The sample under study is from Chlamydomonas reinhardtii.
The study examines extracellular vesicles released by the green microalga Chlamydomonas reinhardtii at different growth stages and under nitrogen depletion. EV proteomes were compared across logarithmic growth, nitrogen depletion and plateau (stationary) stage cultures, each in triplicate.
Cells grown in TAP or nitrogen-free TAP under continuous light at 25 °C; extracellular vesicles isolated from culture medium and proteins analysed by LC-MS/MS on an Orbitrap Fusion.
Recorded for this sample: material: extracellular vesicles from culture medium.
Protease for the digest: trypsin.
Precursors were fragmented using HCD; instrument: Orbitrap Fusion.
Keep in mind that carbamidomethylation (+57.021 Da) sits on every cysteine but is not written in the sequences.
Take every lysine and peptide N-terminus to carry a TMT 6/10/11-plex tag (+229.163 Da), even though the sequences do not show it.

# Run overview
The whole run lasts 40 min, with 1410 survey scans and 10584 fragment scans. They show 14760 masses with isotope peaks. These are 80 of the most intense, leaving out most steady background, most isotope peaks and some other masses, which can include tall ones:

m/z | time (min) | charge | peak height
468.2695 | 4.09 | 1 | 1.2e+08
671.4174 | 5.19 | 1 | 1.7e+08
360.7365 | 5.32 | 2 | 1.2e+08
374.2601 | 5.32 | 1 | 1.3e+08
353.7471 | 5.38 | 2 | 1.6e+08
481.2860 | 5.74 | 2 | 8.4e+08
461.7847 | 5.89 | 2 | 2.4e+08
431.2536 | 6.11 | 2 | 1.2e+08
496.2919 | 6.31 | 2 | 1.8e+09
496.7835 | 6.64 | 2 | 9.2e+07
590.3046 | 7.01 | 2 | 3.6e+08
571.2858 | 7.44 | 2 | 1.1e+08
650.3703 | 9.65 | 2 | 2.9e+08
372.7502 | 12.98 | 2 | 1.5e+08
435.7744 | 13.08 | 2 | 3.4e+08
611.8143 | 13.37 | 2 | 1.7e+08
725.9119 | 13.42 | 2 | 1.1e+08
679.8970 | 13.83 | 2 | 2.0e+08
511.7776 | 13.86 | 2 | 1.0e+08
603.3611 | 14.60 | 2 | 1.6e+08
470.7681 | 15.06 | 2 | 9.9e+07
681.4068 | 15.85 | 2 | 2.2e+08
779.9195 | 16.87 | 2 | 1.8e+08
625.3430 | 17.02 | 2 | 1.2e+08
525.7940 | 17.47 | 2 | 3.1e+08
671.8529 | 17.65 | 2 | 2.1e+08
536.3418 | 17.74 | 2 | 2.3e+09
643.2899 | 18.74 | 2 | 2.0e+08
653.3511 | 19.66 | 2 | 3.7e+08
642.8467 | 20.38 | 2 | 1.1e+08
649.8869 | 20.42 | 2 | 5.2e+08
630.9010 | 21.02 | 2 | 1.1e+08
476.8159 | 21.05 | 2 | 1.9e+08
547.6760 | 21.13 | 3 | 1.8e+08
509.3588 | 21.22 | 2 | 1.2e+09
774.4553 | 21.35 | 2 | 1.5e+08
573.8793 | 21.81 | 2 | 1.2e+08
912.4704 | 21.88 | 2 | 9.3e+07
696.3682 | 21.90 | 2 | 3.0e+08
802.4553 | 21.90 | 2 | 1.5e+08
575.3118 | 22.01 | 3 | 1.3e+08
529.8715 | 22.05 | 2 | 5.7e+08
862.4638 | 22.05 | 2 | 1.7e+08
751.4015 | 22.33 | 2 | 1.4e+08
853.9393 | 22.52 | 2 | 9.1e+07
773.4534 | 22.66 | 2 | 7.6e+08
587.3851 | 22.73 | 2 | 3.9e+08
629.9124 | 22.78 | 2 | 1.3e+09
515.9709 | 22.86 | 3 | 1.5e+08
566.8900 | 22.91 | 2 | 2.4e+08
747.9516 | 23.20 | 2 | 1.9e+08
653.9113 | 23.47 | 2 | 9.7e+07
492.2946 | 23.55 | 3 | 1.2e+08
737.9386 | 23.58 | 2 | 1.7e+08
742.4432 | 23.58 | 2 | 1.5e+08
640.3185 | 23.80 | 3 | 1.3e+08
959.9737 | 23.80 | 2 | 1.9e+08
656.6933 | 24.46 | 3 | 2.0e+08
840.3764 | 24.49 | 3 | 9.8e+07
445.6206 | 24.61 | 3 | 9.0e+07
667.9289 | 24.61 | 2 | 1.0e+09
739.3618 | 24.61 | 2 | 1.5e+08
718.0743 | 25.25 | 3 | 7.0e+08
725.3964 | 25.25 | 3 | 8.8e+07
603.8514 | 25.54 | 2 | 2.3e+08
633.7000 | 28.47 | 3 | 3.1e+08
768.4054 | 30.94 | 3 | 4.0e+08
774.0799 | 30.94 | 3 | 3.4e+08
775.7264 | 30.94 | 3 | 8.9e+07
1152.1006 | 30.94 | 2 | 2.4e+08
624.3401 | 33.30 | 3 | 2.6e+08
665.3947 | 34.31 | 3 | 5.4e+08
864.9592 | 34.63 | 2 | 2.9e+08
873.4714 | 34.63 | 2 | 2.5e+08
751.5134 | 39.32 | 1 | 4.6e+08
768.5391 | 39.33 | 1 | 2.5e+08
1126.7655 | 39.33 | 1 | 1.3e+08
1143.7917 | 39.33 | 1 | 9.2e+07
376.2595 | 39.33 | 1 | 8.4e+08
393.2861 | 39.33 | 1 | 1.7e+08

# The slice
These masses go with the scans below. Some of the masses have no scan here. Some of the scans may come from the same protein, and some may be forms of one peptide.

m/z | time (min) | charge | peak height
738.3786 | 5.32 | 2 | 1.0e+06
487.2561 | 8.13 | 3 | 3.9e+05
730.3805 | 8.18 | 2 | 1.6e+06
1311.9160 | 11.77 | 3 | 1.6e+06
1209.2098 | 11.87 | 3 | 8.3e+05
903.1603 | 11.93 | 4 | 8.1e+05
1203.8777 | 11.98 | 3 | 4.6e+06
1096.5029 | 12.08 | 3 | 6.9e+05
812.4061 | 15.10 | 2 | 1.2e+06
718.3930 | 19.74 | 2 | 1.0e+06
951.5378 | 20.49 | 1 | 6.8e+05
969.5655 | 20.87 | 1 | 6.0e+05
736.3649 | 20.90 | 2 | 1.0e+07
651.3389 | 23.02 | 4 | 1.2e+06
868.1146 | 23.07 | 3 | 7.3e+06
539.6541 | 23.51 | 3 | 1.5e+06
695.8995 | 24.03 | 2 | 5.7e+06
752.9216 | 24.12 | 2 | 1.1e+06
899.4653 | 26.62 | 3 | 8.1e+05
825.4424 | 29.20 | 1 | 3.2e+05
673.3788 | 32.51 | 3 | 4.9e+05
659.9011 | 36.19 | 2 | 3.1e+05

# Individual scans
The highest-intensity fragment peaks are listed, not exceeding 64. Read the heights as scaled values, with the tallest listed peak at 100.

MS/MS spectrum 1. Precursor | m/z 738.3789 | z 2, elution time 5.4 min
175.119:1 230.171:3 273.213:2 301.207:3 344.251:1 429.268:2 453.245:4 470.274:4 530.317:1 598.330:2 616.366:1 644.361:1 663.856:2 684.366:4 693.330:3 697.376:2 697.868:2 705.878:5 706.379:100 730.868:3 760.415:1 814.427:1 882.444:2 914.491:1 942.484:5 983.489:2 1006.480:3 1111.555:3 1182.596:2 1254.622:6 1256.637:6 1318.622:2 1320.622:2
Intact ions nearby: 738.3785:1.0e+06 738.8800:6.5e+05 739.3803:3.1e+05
What it could be:
1. AQTGGM(ox)SQPPTR 90%
Protein: SRCR domain-containing protein (CHLRE_10g423850v5, A0A2K3D9D1)
Identified fragments: [(175.119, "y1"), (470.274, "y4"), (598.330, "y5"), (301.207, "b1"), (429.268, "b2"), (530.317, "b3"), (644.361, "b5"), (1006.480, "b8"), (453.245, "y4-NH3"), (882.444, "y9-CH4SO"), (983.489, "y10-CH4SO"), (1111.555, "y11-CH4SO"), (814.427, "b7-CH4SO"), (942.484, "b8-CH4SO"), (1182.596, "b10-H2O"), (273.213, "a1"), (616.366, "a5"), (706.379, "prec-CH4SO++"), (230.171, "tag ion")]

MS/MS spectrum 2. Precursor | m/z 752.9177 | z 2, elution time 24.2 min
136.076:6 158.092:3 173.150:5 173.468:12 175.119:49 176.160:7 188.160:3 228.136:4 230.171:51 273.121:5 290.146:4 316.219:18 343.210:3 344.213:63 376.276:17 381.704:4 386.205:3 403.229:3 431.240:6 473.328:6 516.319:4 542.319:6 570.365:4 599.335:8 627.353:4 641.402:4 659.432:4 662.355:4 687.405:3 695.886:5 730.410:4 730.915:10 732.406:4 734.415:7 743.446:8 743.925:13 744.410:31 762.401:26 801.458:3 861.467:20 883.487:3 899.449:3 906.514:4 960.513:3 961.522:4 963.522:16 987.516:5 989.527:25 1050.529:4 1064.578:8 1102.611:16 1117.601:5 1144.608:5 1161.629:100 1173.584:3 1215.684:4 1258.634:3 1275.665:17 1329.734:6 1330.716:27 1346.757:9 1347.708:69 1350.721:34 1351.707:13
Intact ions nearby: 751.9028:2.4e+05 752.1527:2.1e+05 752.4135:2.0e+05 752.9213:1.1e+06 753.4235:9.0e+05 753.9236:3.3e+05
What it could be:
1. NPTGYVQLIDR 99%
Protein: FAS1 domain-containing protein (CHLRE_09g394200v5, A0A2K3DDA0)
Identified fragments: [(175.119, "y1"), (290.146, "y2"), (403.229, "y3"), (516.319, "y4"), (743.446, "y6"), (906.514, "y7"), (963.522, "y8"), (1064.578, "y9"), (1161.629, "y10"), (344.213, "b1"), (542.319, "b3"), (599.335, "b4"), (762.401, "b5"), (861.467, "b6"), (989.527, "b7"), (1102.611, "b8"), (1215.684, "b9"), (1330.716, "b10"), (158.092, "y1-NH3"), (273.121, "y2-NH3"), (386.205, "y3-NH3"), (627.353, "y5-NH3"), (1144.608, "y10-NH3"), (316.219, "a1"), (743.925, "prec-H2O++"), (744.410, "prec-NH3++"), (228.136, "internal VQ"), (136.076, "imm(Y)"), (230.171, "tag ion")]

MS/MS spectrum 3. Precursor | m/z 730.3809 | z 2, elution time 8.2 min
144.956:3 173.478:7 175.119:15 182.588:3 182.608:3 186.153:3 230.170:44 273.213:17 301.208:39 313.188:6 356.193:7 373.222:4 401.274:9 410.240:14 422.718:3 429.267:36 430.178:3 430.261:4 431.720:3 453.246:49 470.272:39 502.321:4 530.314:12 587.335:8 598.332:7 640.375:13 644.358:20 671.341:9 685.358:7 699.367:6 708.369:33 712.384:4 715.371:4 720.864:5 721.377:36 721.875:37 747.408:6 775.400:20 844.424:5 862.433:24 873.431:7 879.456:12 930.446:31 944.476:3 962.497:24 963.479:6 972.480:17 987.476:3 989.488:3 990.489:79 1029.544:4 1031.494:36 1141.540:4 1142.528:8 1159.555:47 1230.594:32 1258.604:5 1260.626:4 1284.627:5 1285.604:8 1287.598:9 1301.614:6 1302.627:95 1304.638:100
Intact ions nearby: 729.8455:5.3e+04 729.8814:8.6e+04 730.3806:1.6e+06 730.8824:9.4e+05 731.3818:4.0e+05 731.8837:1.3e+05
Relative to scan 1, this peptide measures about 16.00 Da lighter. Recurring here: that scan's b1, b2, b3, b5, y1, y4 and y5. Moved by the same mass: scan 1's b8 to 990.489.
What it could be:
1. AQTGGMSQPPTR 99%
Protein: SRCR domain-containing protein (CHLRE_10g423850v5, A0A2K3D9D1)
Identified fragments: [(175.119, "y1"), (373.222, "y3"), (470.272, "y4"), (598.332, "y5"), (685.358, "y6"), (873.431, "y8"), (930.446, "y9"), (1031.494, "y10"), (1159.555, "y11"), (301.208, "b1"), (429.267, "b2"), (530.314, "b3"), (587.335, "b4"), (644.358, "b5"), (775.400, "b6"), (862.433, "b7"), (990.489, "b8"), (356.193, "y3-NH3"), (453.246, "y4-NH3"), (1141.540, "y11-H2O"), (1142.528, "y11-NH3"), (844.424, "b7-H2O"), (972.480, "b8-H2O"), (273.213, "a1"), (401.274, "a2"), (502.321, "a3"), (747.408, "a6"), (962.497, "a8"), (721.377, "prec-H2O++"), (721.875, "prec-NH3++"), (230.170, "tag ion")]

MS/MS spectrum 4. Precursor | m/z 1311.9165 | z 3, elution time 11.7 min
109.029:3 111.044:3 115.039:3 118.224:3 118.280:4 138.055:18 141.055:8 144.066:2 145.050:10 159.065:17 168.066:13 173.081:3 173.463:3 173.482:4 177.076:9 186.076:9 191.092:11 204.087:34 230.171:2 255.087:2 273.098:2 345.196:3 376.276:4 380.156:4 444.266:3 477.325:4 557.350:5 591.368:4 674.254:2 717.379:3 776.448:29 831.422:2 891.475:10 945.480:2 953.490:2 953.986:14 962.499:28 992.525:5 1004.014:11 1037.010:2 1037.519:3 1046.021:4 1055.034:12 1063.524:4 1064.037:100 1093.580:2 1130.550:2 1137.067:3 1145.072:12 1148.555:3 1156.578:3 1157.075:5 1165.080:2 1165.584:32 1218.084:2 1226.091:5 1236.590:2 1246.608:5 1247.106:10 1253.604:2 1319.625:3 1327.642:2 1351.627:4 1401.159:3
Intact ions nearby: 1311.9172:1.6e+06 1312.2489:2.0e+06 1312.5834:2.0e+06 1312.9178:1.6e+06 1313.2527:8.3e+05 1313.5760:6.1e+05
What it could be: no reliable match

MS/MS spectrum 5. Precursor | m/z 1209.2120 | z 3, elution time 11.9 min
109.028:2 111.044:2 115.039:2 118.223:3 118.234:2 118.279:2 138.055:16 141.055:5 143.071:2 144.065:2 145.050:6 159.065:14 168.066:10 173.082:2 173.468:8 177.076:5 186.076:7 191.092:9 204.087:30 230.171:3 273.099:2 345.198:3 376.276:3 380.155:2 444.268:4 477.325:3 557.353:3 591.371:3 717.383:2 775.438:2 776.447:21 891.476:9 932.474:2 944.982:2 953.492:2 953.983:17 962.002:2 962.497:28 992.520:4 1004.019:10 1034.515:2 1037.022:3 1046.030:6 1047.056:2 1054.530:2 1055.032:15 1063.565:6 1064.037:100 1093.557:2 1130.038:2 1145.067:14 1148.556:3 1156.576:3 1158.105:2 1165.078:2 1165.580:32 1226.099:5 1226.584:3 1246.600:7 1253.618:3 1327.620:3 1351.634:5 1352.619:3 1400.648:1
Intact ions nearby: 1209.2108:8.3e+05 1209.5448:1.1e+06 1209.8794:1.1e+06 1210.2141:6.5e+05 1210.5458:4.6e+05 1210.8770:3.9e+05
What it could be:
1. DVLCNTTNGQNTK plus an N-glycan near 1703 Da; its composition is open 90%
Protein: FAS1 domain-containing protein (CHLRE_09g394200v5, A0A2K3DDA0)
Identified fragments: [(376.276, "y1"), (477.325, "y2"), (591.371, "y3"), (776.447, "y5"), (345.198, "b1"), (444.268, "b2"), (557.353, "b3"), (717.383, "b4"), (932.474, "b6"), (138.055, "ox HexNAc fragment"), (144.065, "ox HexNAc fragment"), (168.066, "ox HexNAc-2H2O"), (186.076, "ox HexNAc-H2O"), (204.087, "ox HexNAc"), (962.002, "Y0++"), (1165.078, "Y2++"), (230.171, "tag ion")]

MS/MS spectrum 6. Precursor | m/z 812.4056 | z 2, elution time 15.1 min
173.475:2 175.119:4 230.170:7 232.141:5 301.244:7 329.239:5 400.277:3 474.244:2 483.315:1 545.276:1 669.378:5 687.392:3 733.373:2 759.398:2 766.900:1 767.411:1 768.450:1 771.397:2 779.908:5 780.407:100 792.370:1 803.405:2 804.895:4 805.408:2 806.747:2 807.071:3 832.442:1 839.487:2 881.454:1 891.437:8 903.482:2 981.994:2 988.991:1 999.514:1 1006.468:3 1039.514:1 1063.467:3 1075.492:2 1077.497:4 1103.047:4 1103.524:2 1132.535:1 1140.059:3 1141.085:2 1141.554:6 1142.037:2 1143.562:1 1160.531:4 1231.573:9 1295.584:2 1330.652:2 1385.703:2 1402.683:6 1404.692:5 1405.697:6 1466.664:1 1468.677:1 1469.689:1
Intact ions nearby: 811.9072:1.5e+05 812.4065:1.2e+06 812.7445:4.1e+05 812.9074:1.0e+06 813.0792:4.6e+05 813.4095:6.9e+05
What it could be:
1. VAM(ox)ADVACSGLER 99%
Protein: SRCR domain-containing protein (CHLRE_10g423850v5, A0A2K3D9D1)
Identified fragments: [(175.119, "y1"), (792.370, "y7"), (891.437, "y8"), (1006.468, "y9"), (1077.497, "y10"), (1295.584, "y12"), (329.239, "b1"), (400.277, "b2"), (733.373, "b5"), (832.442, "b6"), (903.482, "b7"), (1160.531, "y11-CH4SO"), (1231.573, "y12-CH4SO"), (483.315, "b3-CH4SO"), (669.378, "b5-CH4SO"), (768.450, "b6-CH4SO"), (839.487, "b7-CH4SO"), (999.514, "b8-CH4SO"), (1132.535, "b9-H2O"), (1143.562, "b10-CH4SO"), (1385.703, "b12-CH4SO"), (301.244, "a1"), (780.407, "prec-CH4SO++"), (803.405, "prec-H2O++"), (230.170, "tag ion")]

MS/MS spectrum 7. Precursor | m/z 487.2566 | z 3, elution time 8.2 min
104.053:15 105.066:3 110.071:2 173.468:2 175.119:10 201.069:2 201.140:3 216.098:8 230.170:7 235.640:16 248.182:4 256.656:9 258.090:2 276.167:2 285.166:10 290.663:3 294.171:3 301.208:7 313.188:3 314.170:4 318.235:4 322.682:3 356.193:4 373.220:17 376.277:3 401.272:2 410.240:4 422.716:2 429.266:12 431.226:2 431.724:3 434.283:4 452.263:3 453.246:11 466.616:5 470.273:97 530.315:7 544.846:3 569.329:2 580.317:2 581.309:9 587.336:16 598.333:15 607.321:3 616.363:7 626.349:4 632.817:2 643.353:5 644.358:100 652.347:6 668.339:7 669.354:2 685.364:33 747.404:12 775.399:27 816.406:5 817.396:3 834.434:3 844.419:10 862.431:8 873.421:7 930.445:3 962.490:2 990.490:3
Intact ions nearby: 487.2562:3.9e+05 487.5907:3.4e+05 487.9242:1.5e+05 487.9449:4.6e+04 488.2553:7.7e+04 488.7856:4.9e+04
Same neutral mass as scan 3, at another charge and at about the same time. The peaks in common include that scan's b8, y1, y3, y4, y5, y6, y8 and y9.
What it could be:
1. AQTGGMSQPPTR 99%
Protein: SRCR domain-containing protein (CHLRE_10g423850v5, A0A2K3D9D1)
Identified fragments: [(175.119, "y1"), (276.167, "y2"), (373.220, "y3"), (470.273, "y4"), (235.640, "y4++"), (598.333, "y5"), (685.364, "y6"), (816.406, "y7"), (873.421, "y8"), (930.445, "y9"), (301.208, "b1"), (429.266, "b2"), (530.315, "b3"), (587.336, "b4"), (644.358, "b5"), (775.399, "b6"), (862.431, "b7"), (990.490, "b8"), (356.193, "y3-NH3"), (452.263, "y4-H2O"), (453.246, "y4-NH3"), (580.317, "y5-H2O"), (581.309, "y5-NH3"), (290.663, "y5-H2O++"), (668.339, "y6-NH3"), (569.329, "b4-H2O"), (626.349, "b5-H2O"), (844.419, "b7-H2O"), (401.272, "a2"), (616.363, "a5"), (747.404, "a6"), (834.434, "a7"), (962.490, "a8"), (216.098, "internal SQ"), (104.053, "imm(M)"), (230.170, "tag ion")]

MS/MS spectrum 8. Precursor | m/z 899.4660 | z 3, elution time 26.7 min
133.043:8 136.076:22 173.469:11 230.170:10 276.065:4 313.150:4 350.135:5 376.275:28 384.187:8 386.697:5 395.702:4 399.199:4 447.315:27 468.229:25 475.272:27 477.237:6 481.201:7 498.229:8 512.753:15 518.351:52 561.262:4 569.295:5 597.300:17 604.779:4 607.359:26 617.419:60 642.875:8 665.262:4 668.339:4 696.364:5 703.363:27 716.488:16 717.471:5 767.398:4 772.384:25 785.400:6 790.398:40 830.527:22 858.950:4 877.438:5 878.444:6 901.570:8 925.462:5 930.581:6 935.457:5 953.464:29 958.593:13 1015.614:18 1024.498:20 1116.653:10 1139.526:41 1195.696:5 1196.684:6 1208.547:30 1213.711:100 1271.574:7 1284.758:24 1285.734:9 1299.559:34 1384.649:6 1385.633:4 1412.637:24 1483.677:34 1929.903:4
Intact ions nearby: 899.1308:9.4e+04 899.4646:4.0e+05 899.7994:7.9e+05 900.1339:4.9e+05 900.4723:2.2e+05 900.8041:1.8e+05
What it could be:
1. SGTPMSYADCIAPTGGANVVAAK 99%
Protein: FAS1 domain-containing protein (CHLRE_09g394200v5, A0A2K3DDA0)
Identified fragments: [(376.275, "y1"), (447.315, "y2"), (518.351, "y3"), (617.419, "y4"), (716.488, "y5"), (830.527, "y6"), (901.570, "y7"), (958.593, "y8"), (1015.614, "y9"), (1116.653, "y10"), (1213.711, "y11"), (607.359, "y11++"), (1284.758, "y12"), (642.875, "y12++"), (475.272, "b3"), (703.363, "b5"), (790.398, "b6"), (953.464, "b7"), (1024.498, "b8"), (1139.526, "b9"), (1299.559, "b10"), (1412.637, "b11"), (1483.677, "b12"), (1195.696, "y11-H2O"), (1196.684, "y11-NH3"), (772.384, "b6-H2O"), (935.457, "b7-H2O"), (925.462, "a7"), (1384.649, "a11"), (276.065, "internal DC"), (313.150, "internal PTGG"), (350.135, "internal YAD"), (384.187, "internal PTGGA"), (498.229, "internal PTGGAN"), (665.262, "internal PMSYAD"), (133.043, "imm(C(cam))"), (136.076, "imm(Y)"), (230.170, "tag ion")]

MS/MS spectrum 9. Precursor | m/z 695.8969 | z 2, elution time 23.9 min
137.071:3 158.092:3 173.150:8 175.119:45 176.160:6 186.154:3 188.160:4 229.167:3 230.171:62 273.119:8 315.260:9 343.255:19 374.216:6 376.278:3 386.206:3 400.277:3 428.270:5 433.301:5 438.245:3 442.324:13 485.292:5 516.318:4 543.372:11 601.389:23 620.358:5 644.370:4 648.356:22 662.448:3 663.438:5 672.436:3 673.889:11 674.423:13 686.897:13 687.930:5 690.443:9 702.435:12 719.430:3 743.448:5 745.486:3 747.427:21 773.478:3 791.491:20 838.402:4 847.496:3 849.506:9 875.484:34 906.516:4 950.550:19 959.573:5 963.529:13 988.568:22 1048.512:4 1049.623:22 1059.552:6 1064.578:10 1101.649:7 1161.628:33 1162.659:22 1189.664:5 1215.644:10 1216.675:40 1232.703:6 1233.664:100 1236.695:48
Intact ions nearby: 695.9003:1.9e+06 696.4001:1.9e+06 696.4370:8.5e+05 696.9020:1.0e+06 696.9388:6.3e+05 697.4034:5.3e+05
Compared with scan 2, the neutral mass is about 114.04 Da lighter. The peaks in common include scan 2's y1, y4, y6, y7, y8 and y9. Shifted by that mass: that scan's b3 to 428.270 (b2 here), b4 to 485.292 (b3 here), b5 to 648.356 (b4 here), b6 to 747.427 (b5 here), b7 to 875.484 (b6 here).
What it could be:
1. PTGYVQLIDR 99%
Protein: FAS1 domain-containing protein (CHLRE_09g394200v5, A0A2K3DDA0)
Identified fragments: [(175.119, "y1"), (516.318, "y4"), (644.370, "y5"), (743.448, "y6"), (906.516, "y7"), (963.529, "y8"), (1064.578, "y9"), (428.270, "b2"), (485.292, "b3"), (648.356, "b4"), (747.427, "b5"), (875.484, "b6"), (988.568, "b7"), (1101.649, "b8"), (1216.675, "b9"), (158.092, "y1-NH3"), (273.119, "y2-NH3"), (386.206, "y3-NH3"), (400.277, "a2"), (620.358, "a4"), (719.430, "a5"), (686.897, "prec-H2O++"), (230.171, "tag ion")]

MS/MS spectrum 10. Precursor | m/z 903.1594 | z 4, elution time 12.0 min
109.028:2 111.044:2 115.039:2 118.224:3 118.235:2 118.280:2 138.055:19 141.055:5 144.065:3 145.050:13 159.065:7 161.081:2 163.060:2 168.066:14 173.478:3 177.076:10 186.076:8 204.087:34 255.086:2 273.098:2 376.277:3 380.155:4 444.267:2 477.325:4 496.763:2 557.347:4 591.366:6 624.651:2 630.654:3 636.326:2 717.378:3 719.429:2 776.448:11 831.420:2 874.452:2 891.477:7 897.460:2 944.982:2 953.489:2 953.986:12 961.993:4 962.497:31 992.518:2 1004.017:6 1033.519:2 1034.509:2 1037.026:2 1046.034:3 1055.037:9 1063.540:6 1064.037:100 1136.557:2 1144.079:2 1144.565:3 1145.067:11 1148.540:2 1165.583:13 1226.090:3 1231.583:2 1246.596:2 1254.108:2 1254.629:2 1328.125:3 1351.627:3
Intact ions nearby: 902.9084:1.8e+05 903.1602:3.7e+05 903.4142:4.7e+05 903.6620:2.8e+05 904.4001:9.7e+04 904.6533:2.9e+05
What it could be:
1. DVLCNTTNGQNTK, glycosylated (about 1687 Da of glycan, composition uncertain) 90%
Protein: FAS1 domain-containing protein (CHLRE_09g394200v5, A0A2K3DDA0)
Identified fragments: [(376.277, "y1"), (477.325, "y2"), (591.366, "y3"), (719.429, "y4"), (776.448, "y5"), (444.267, "b2"), (557.347, "b3"), (717.378, "b4"), (831.420, "b5"), (1033.519, "b7"), (138.055, "ox HexNAc fragment"), (144.065, "ox HexNAc fragment"), (168.066, "ox HexNAc-2H2O"), (186.076, "ox HexNAc-H2O"), (204.087, "ox HexNAc"), (961.993, "Y0++"), (1063.540, "Y1++"), (1136.557, "Y1+Fuc++")]

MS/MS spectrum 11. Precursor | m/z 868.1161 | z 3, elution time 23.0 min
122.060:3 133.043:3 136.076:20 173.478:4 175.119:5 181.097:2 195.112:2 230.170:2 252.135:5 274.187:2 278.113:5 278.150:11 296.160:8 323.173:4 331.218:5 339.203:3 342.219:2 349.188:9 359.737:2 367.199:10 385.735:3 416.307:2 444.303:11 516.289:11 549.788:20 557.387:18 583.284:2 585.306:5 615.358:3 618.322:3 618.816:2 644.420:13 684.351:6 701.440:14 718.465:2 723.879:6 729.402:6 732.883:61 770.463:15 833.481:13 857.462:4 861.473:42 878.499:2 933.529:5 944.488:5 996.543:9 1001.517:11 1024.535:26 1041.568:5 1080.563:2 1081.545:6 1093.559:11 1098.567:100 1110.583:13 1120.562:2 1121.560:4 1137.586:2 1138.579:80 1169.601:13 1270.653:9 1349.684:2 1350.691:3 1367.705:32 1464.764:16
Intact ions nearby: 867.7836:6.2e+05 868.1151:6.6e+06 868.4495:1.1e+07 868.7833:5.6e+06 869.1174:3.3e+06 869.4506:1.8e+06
What it could be:
1. TILSGCYNPPTAPGSQNVGNAVR 99%
Protein: FAS1 domain-containing protein (CHLRE_09g394200v5, A0A2K3DDA0)
Identified fragments: [(175.119, "y1"), (274.187, "y2"), (516.289, "y5"), (615.358, "y6"), (729.402, "y7"), (857.462, "y8"), (944.488, "y9"), (1001.517, "y10"), (1098.567, "y11"), (549.788, "y11++"), (1169.601, "y12"), (585.306, "y12++"), (1270.653, "y13"), (1367.705, "y14"), (684.351, "y14++"), (1464.764, "y15"), (732.883, "y15++"), (331.218, "b1"), (444.303, "b2"), (557.387, "b3"), (644.420, "b4"), (701.440, "b5"), (861.473, "b6"), (1024.535, "b7"), (1138.579, "b8"), (1080.563, "y11-H2O"), (1081.545, "y11-NH3"), (1349.684, "y14-H2O"), (1350.691, "y14-NH3"), (723.879, "y15-H2O++"), (1120.562, "b8-H2O"), (1121.560, "b8-NH3"), (416.307, "a2"), (833.481, "a6"), (996.543, "a7"), (1110.583, "a8"), (195.112, "internal PP"), (278.113, "internal YN"), (278.150, "internal PPT-H2O"), (296.160, "internal PPT"), (367.199, "internal PPTA"), (583.284, "internal PGSQNV"), (133.043, "imm(C(cam))"), (136.076, "imm(Y)"), (230.170, "tag ion")]

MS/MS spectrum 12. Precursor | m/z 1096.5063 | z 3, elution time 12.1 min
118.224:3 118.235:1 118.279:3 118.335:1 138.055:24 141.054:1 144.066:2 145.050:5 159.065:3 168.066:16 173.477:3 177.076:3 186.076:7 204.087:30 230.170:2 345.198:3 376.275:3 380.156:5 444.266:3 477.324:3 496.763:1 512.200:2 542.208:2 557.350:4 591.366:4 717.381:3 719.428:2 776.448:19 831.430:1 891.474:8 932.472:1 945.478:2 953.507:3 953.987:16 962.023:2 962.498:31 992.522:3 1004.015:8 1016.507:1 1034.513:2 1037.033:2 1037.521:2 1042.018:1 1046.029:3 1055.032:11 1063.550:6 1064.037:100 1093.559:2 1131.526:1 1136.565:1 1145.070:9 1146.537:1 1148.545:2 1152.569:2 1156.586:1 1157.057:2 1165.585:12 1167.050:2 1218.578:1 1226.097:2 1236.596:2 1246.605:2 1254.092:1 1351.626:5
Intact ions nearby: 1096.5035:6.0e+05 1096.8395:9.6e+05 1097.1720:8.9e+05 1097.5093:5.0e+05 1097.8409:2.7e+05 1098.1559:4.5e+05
What it could be:
1. DVLCN(HexNAc2Hex5Fuc1)TTNGQNTK picked at isotope +2 90%
Protein: FAS1 domain-containing protein (CHLRE_09g394200v5, A0A2K3DDA0)
Identified fragments: [(376.275, "y1"), (477.324, "y2"), (591.366, "y3"), (719.428, "y4"), (776.448, "y5"), (345.198, "b1"), (444.266, "b2"), (557.350, "b3"), (717.381, "b4"), (831.430, "b5"), (932.472, "b6"), (138.055, "ox HexNAc fragment"), (144.066, "ox HexNAc fragment"), (168.066, "ox HexNAc-2H2O"), (186.076, "ox HexNAc-H2O"), (204.087, "ox HexNAc"), (512.200, "ox HexHexNAcFuc"), (1063.550, "Y1++"), (1136.565, "Y1+Fuc++"), (230.170, "tag ion")]

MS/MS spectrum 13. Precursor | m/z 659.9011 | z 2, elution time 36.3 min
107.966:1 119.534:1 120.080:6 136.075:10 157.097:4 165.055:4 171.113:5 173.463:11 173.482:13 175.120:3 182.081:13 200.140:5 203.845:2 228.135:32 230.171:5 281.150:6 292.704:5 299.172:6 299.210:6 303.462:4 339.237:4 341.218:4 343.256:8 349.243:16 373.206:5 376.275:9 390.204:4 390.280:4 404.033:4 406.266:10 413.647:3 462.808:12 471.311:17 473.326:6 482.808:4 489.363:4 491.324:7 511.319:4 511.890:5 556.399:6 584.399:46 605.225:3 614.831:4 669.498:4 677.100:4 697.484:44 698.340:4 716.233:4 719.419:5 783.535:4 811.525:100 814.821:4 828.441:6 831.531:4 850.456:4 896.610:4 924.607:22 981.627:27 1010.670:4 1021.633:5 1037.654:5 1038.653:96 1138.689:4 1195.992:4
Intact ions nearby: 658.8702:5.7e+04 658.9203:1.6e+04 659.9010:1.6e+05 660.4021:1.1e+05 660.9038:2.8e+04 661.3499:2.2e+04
What it could be:
1. IQLLNLGGVY 99%
Protein: FAS1 domain-containing protein (CHLRE_09g394200v5, A0A2K3DDA0)
Identified fragments: [(182.081, "y1"), (281.150, "y2"), (343.256, "b1"), (471.311, "b2"), (584.399, "b3"), (697.484, "b4"), (811.525, "b5"), (924.607, "b6"), (981.627, "b7"), (1038.653, "b8"), (1021.633, "b8-NH3"), (556.399, "a3"), (783.535, "a5"), (896.610, "a6"), (157.097, "internal GV"), (171.113, "internal LG"), (200.140, "internal LN-CO"), (228.135, "internal LN"), (341.218, "internal LLN"), (136.075, "imm(Y)"), (230.171, "tag ion")]

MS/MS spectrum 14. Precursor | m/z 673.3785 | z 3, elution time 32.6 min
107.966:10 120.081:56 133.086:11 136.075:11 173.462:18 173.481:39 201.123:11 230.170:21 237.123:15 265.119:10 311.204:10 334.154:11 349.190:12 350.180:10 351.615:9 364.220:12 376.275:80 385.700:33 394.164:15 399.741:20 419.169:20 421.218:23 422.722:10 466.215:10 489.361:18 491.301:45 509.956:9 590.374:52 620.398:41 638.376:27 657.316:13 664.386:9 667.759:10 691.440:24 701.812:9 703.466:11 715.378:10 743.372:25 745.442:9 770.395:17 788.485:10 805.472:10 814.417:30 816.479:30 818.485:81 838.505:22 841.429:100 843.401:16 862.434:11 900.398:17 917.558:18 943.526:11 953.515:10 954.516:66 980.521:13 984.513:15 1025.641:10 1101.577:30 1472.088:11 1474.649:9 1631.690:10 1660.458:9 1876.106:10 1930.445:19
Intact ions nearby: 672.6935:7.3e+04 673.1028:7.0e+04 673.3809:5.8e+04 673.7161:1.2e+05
What it could be:
1. NEPEAALFVN(deam)LVDK 90%
Protein: FAS1 domain-containing protein (CHLRE_09g394200v5, A0A2K3DDA0)
Identified fragments: [(376.275, "y1"), (491.301, "y2"), (590.374, "y3"), (703.466, "y4"), (818.485, "y5"), (917.558, "y6"), (770.395, "b5"), (841.429, "b6"), (954.516, "b7"), (1101.577, "b8"), (120.081, "imm(F)"), (230.170, "tag ion")]

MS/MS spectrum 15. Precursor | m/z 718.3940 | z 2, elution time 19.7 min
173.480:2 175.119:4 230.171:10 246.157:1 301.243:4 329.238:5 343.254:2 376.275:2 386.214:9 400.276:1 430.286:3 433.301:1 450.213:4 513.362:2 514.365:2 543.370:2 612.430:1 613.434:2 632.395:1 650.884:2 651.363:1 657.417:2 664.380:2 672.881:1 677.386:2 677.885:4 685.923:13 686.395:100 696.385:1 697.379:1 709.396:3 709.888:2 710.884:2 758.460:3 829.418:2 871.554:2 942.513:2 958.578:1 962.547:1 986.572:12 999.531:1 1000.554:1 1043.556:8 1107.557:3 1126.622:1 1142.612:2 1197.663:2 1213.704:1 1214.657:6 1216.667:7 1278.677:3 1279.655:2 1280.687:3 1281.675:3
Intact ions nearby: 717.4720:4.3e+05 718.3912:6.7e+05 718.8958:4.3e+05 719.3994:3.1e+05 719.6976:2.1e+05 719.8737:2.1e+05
What it could be:
1. VTLNTLDGM(ox)AR 99%
Protein: Uncharacterized protein (CHLRE_13g576300v5, A8HT86)
Identified fragments: [(175.119, "y1"), (246.157, "y2"), (450.213, "y4"), (1107.557, "y10"), (329.238, "b1"), (430.286, "b2"), (543.370, "b3"), (657.417, "b4"), (758.460, "b5"), (871.554, "b6"), (986.572, "b7"), (386.214, "y4-CH4SO"), (829.418, "y8-CH4SO"), (1197.663, "b10-CH4SO"), (301.243, "a1"), (958.578, "a7"), (686.395, "prec-CH4SO++"), (709.396, "prec-H2O++"), (709.888, "prec-NH3++"), (230.171, "tag ion")]

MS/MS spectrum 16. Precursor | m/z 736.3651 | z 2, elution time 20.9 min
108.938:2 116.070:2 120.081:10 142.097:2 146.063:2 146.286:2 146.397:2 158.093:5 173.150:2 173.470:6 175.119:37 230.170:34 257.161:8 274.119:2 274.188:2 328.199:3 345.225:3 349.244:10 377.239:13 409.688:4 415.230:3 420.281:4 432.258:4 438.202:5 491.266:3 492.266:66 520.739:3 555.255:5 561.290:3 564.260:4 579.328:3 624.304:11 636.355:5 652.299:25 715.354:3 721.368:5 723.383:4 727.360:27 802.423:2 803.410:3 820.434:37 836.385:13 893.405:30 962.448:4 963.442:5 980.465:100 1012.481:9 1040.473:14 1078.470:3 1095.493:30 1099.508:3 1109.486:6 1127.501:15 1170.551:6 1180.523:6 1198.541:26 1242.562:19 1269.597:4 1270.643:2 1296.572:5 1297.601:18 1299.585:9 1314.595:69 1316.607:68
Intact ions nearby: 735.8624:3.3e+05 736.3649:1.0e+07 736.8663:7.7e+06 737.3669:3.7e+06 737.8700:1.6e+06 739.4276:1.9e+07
What it could be:
1. FDCPSGFSAVR 99%
Protein: SRCR domain-containing protein (CHLRE_10g423850v5, A0A2K3D9D1)
Identified fragments: [(175.119, "y1"), (274.188, "y2"), (345.225, "y3"), (432.258, "y4"), (579.328, "y5"), (636.355, "y6"), (723.383, "y7"), (820.434, "y8"), (980.465, "y9"), (1095.493, "y10"), (377.239, "b1"), (492.266, "b2"), (652.299, "b3"), (836.385, "b5"), (893.405, "b6"), (1040.473, "b7"), (1127.501, "b8"), (1198.541, "b9"), (1297.601, "b10"), (158.093, "y1-NH3"), (257.161, "y2-NH3"), (328.199, "y3-NH3"), (415.230, "y4-NH3"), (802.423, "y8-H2O"), (803.410, "y8-NH3"), (962.448, "y9-H2O"), (963.442, "y9-NH3"), (1078.470, "y10-NH3"), (1109.486, "b8-H2O"), (1180.523, "b9-H2O"), (349.244, "a1"), (624.304, "a3"), (1012.481, "a7"), (1099.508, "a8"), (1170.551, "a9"), (727.360, "prec-H2O++"), (120.081, "imm(F)"), (230.170, "tag ion")]

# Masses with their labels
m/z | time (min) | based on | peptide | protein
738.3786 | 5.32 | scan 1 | AQTGGM(ox)SQPPTR | SRCR domain-containing protein (A0A2K3D9D1)
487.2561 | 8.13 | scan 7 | AQTGGMSQPPTR | SRCR domain-containing protein (A0A2K3D9D1)
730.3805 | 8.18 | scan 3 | AQTGGMSQPPTR | SRCR domain-containing protein (A0A2K3D9D1)
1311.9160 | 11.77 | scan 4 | unassigned | -
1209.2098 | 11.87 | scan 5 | DVLCNTTNGQNTK plus an N-glycan near 1703 Da; its composition is open | FAS1 domain-containing protein (A0A2K3DDA0)
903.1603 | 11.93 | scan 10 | DVLCNTTNGQNTK, glycosylated (about 1687 Da of glycan, composition uncertain) | FAS1 domain-containing protein (A0A2K3DDA0)
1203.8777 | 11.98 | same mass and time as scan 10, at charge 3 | DVLCNTTNGQNTK with an N-glycan of about 1687 Da, composition not settled | FAS1 domain-containing protein (A0A2K3DDA0)
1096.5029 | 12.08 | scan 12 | DVLCN(HexNAc2Hex5Fuc1)TTNGQNTK picked at isotope +2 | FAS1 domain-containing protein (A0A2K3DDA0)
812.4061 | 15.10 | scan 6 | VAM(ox)ADVACSGLER | SRCR domain-containing protein (A0A2K3D9D1)
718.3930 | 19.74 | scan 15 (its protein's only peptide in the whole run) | VTLNTLDGM(ox)AR | Uncharacterized protein (A8HT86) (rests on one peptide)
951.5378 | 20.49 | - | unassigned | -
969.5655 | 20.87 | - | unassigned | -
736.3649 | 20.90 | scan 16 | FDCPSGFSAVR | SRCR domain-containing protein (A0A2K3D9D1)
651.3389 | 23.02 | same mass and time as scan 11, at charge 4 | TILSGCYNPPTAPGSQNVGNAVR | FAS1 domain-containing protein (A0A2K3DDA0)
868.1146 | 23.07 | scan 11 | TILSGCYNPPTAPGSQNVGNAVR | FAS1 domain-containing protein (A0A2K3DDA0)
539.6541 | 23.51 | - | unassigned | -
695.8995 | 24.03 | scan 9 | PTGYVQLIDR | FAS1 domain-containing protein (A0A2K3DDA0)
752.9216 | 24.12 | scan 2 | NPTGYVQLIDR | FAS1 domain-containing protein (A0A2K3DDA0)
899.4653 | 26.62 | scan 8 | SGTPMSYADCIAPTGGANVVAAK | FAS1 domain-containing protein (A0A2K3DDA0)
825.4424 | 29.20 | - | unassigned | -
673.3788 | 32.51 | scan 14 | NEPEAALFVN(deam)LVDK | FAS1 domain-containing protein (A0A2K3DDA0)
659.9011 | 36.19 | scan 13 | IQLLNLGGVY | FAS1 domain-containing protein (A0A2K3DDA0)

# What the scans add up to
- Scans 1, 3, 6, 7 and 16: 3 peptides of SRCR domain-containing protein (CHLRE_10g423850v5, A0A2K3D9D1). These scans cover residues 205-217 and 683-705 of its 778 residues.
- Scans 2, 5, 8, 9, 10, 11, 12, 13 and 14: 7 peptides of FAS1 domain-containing protein (CHLRE_09g394200v5, A0A2K3DDA0). These scans cover residues 686-708, 837-847, 1147-1159, 1199-1208, 1278-1291 and 1335-1357 of its 1496 residues.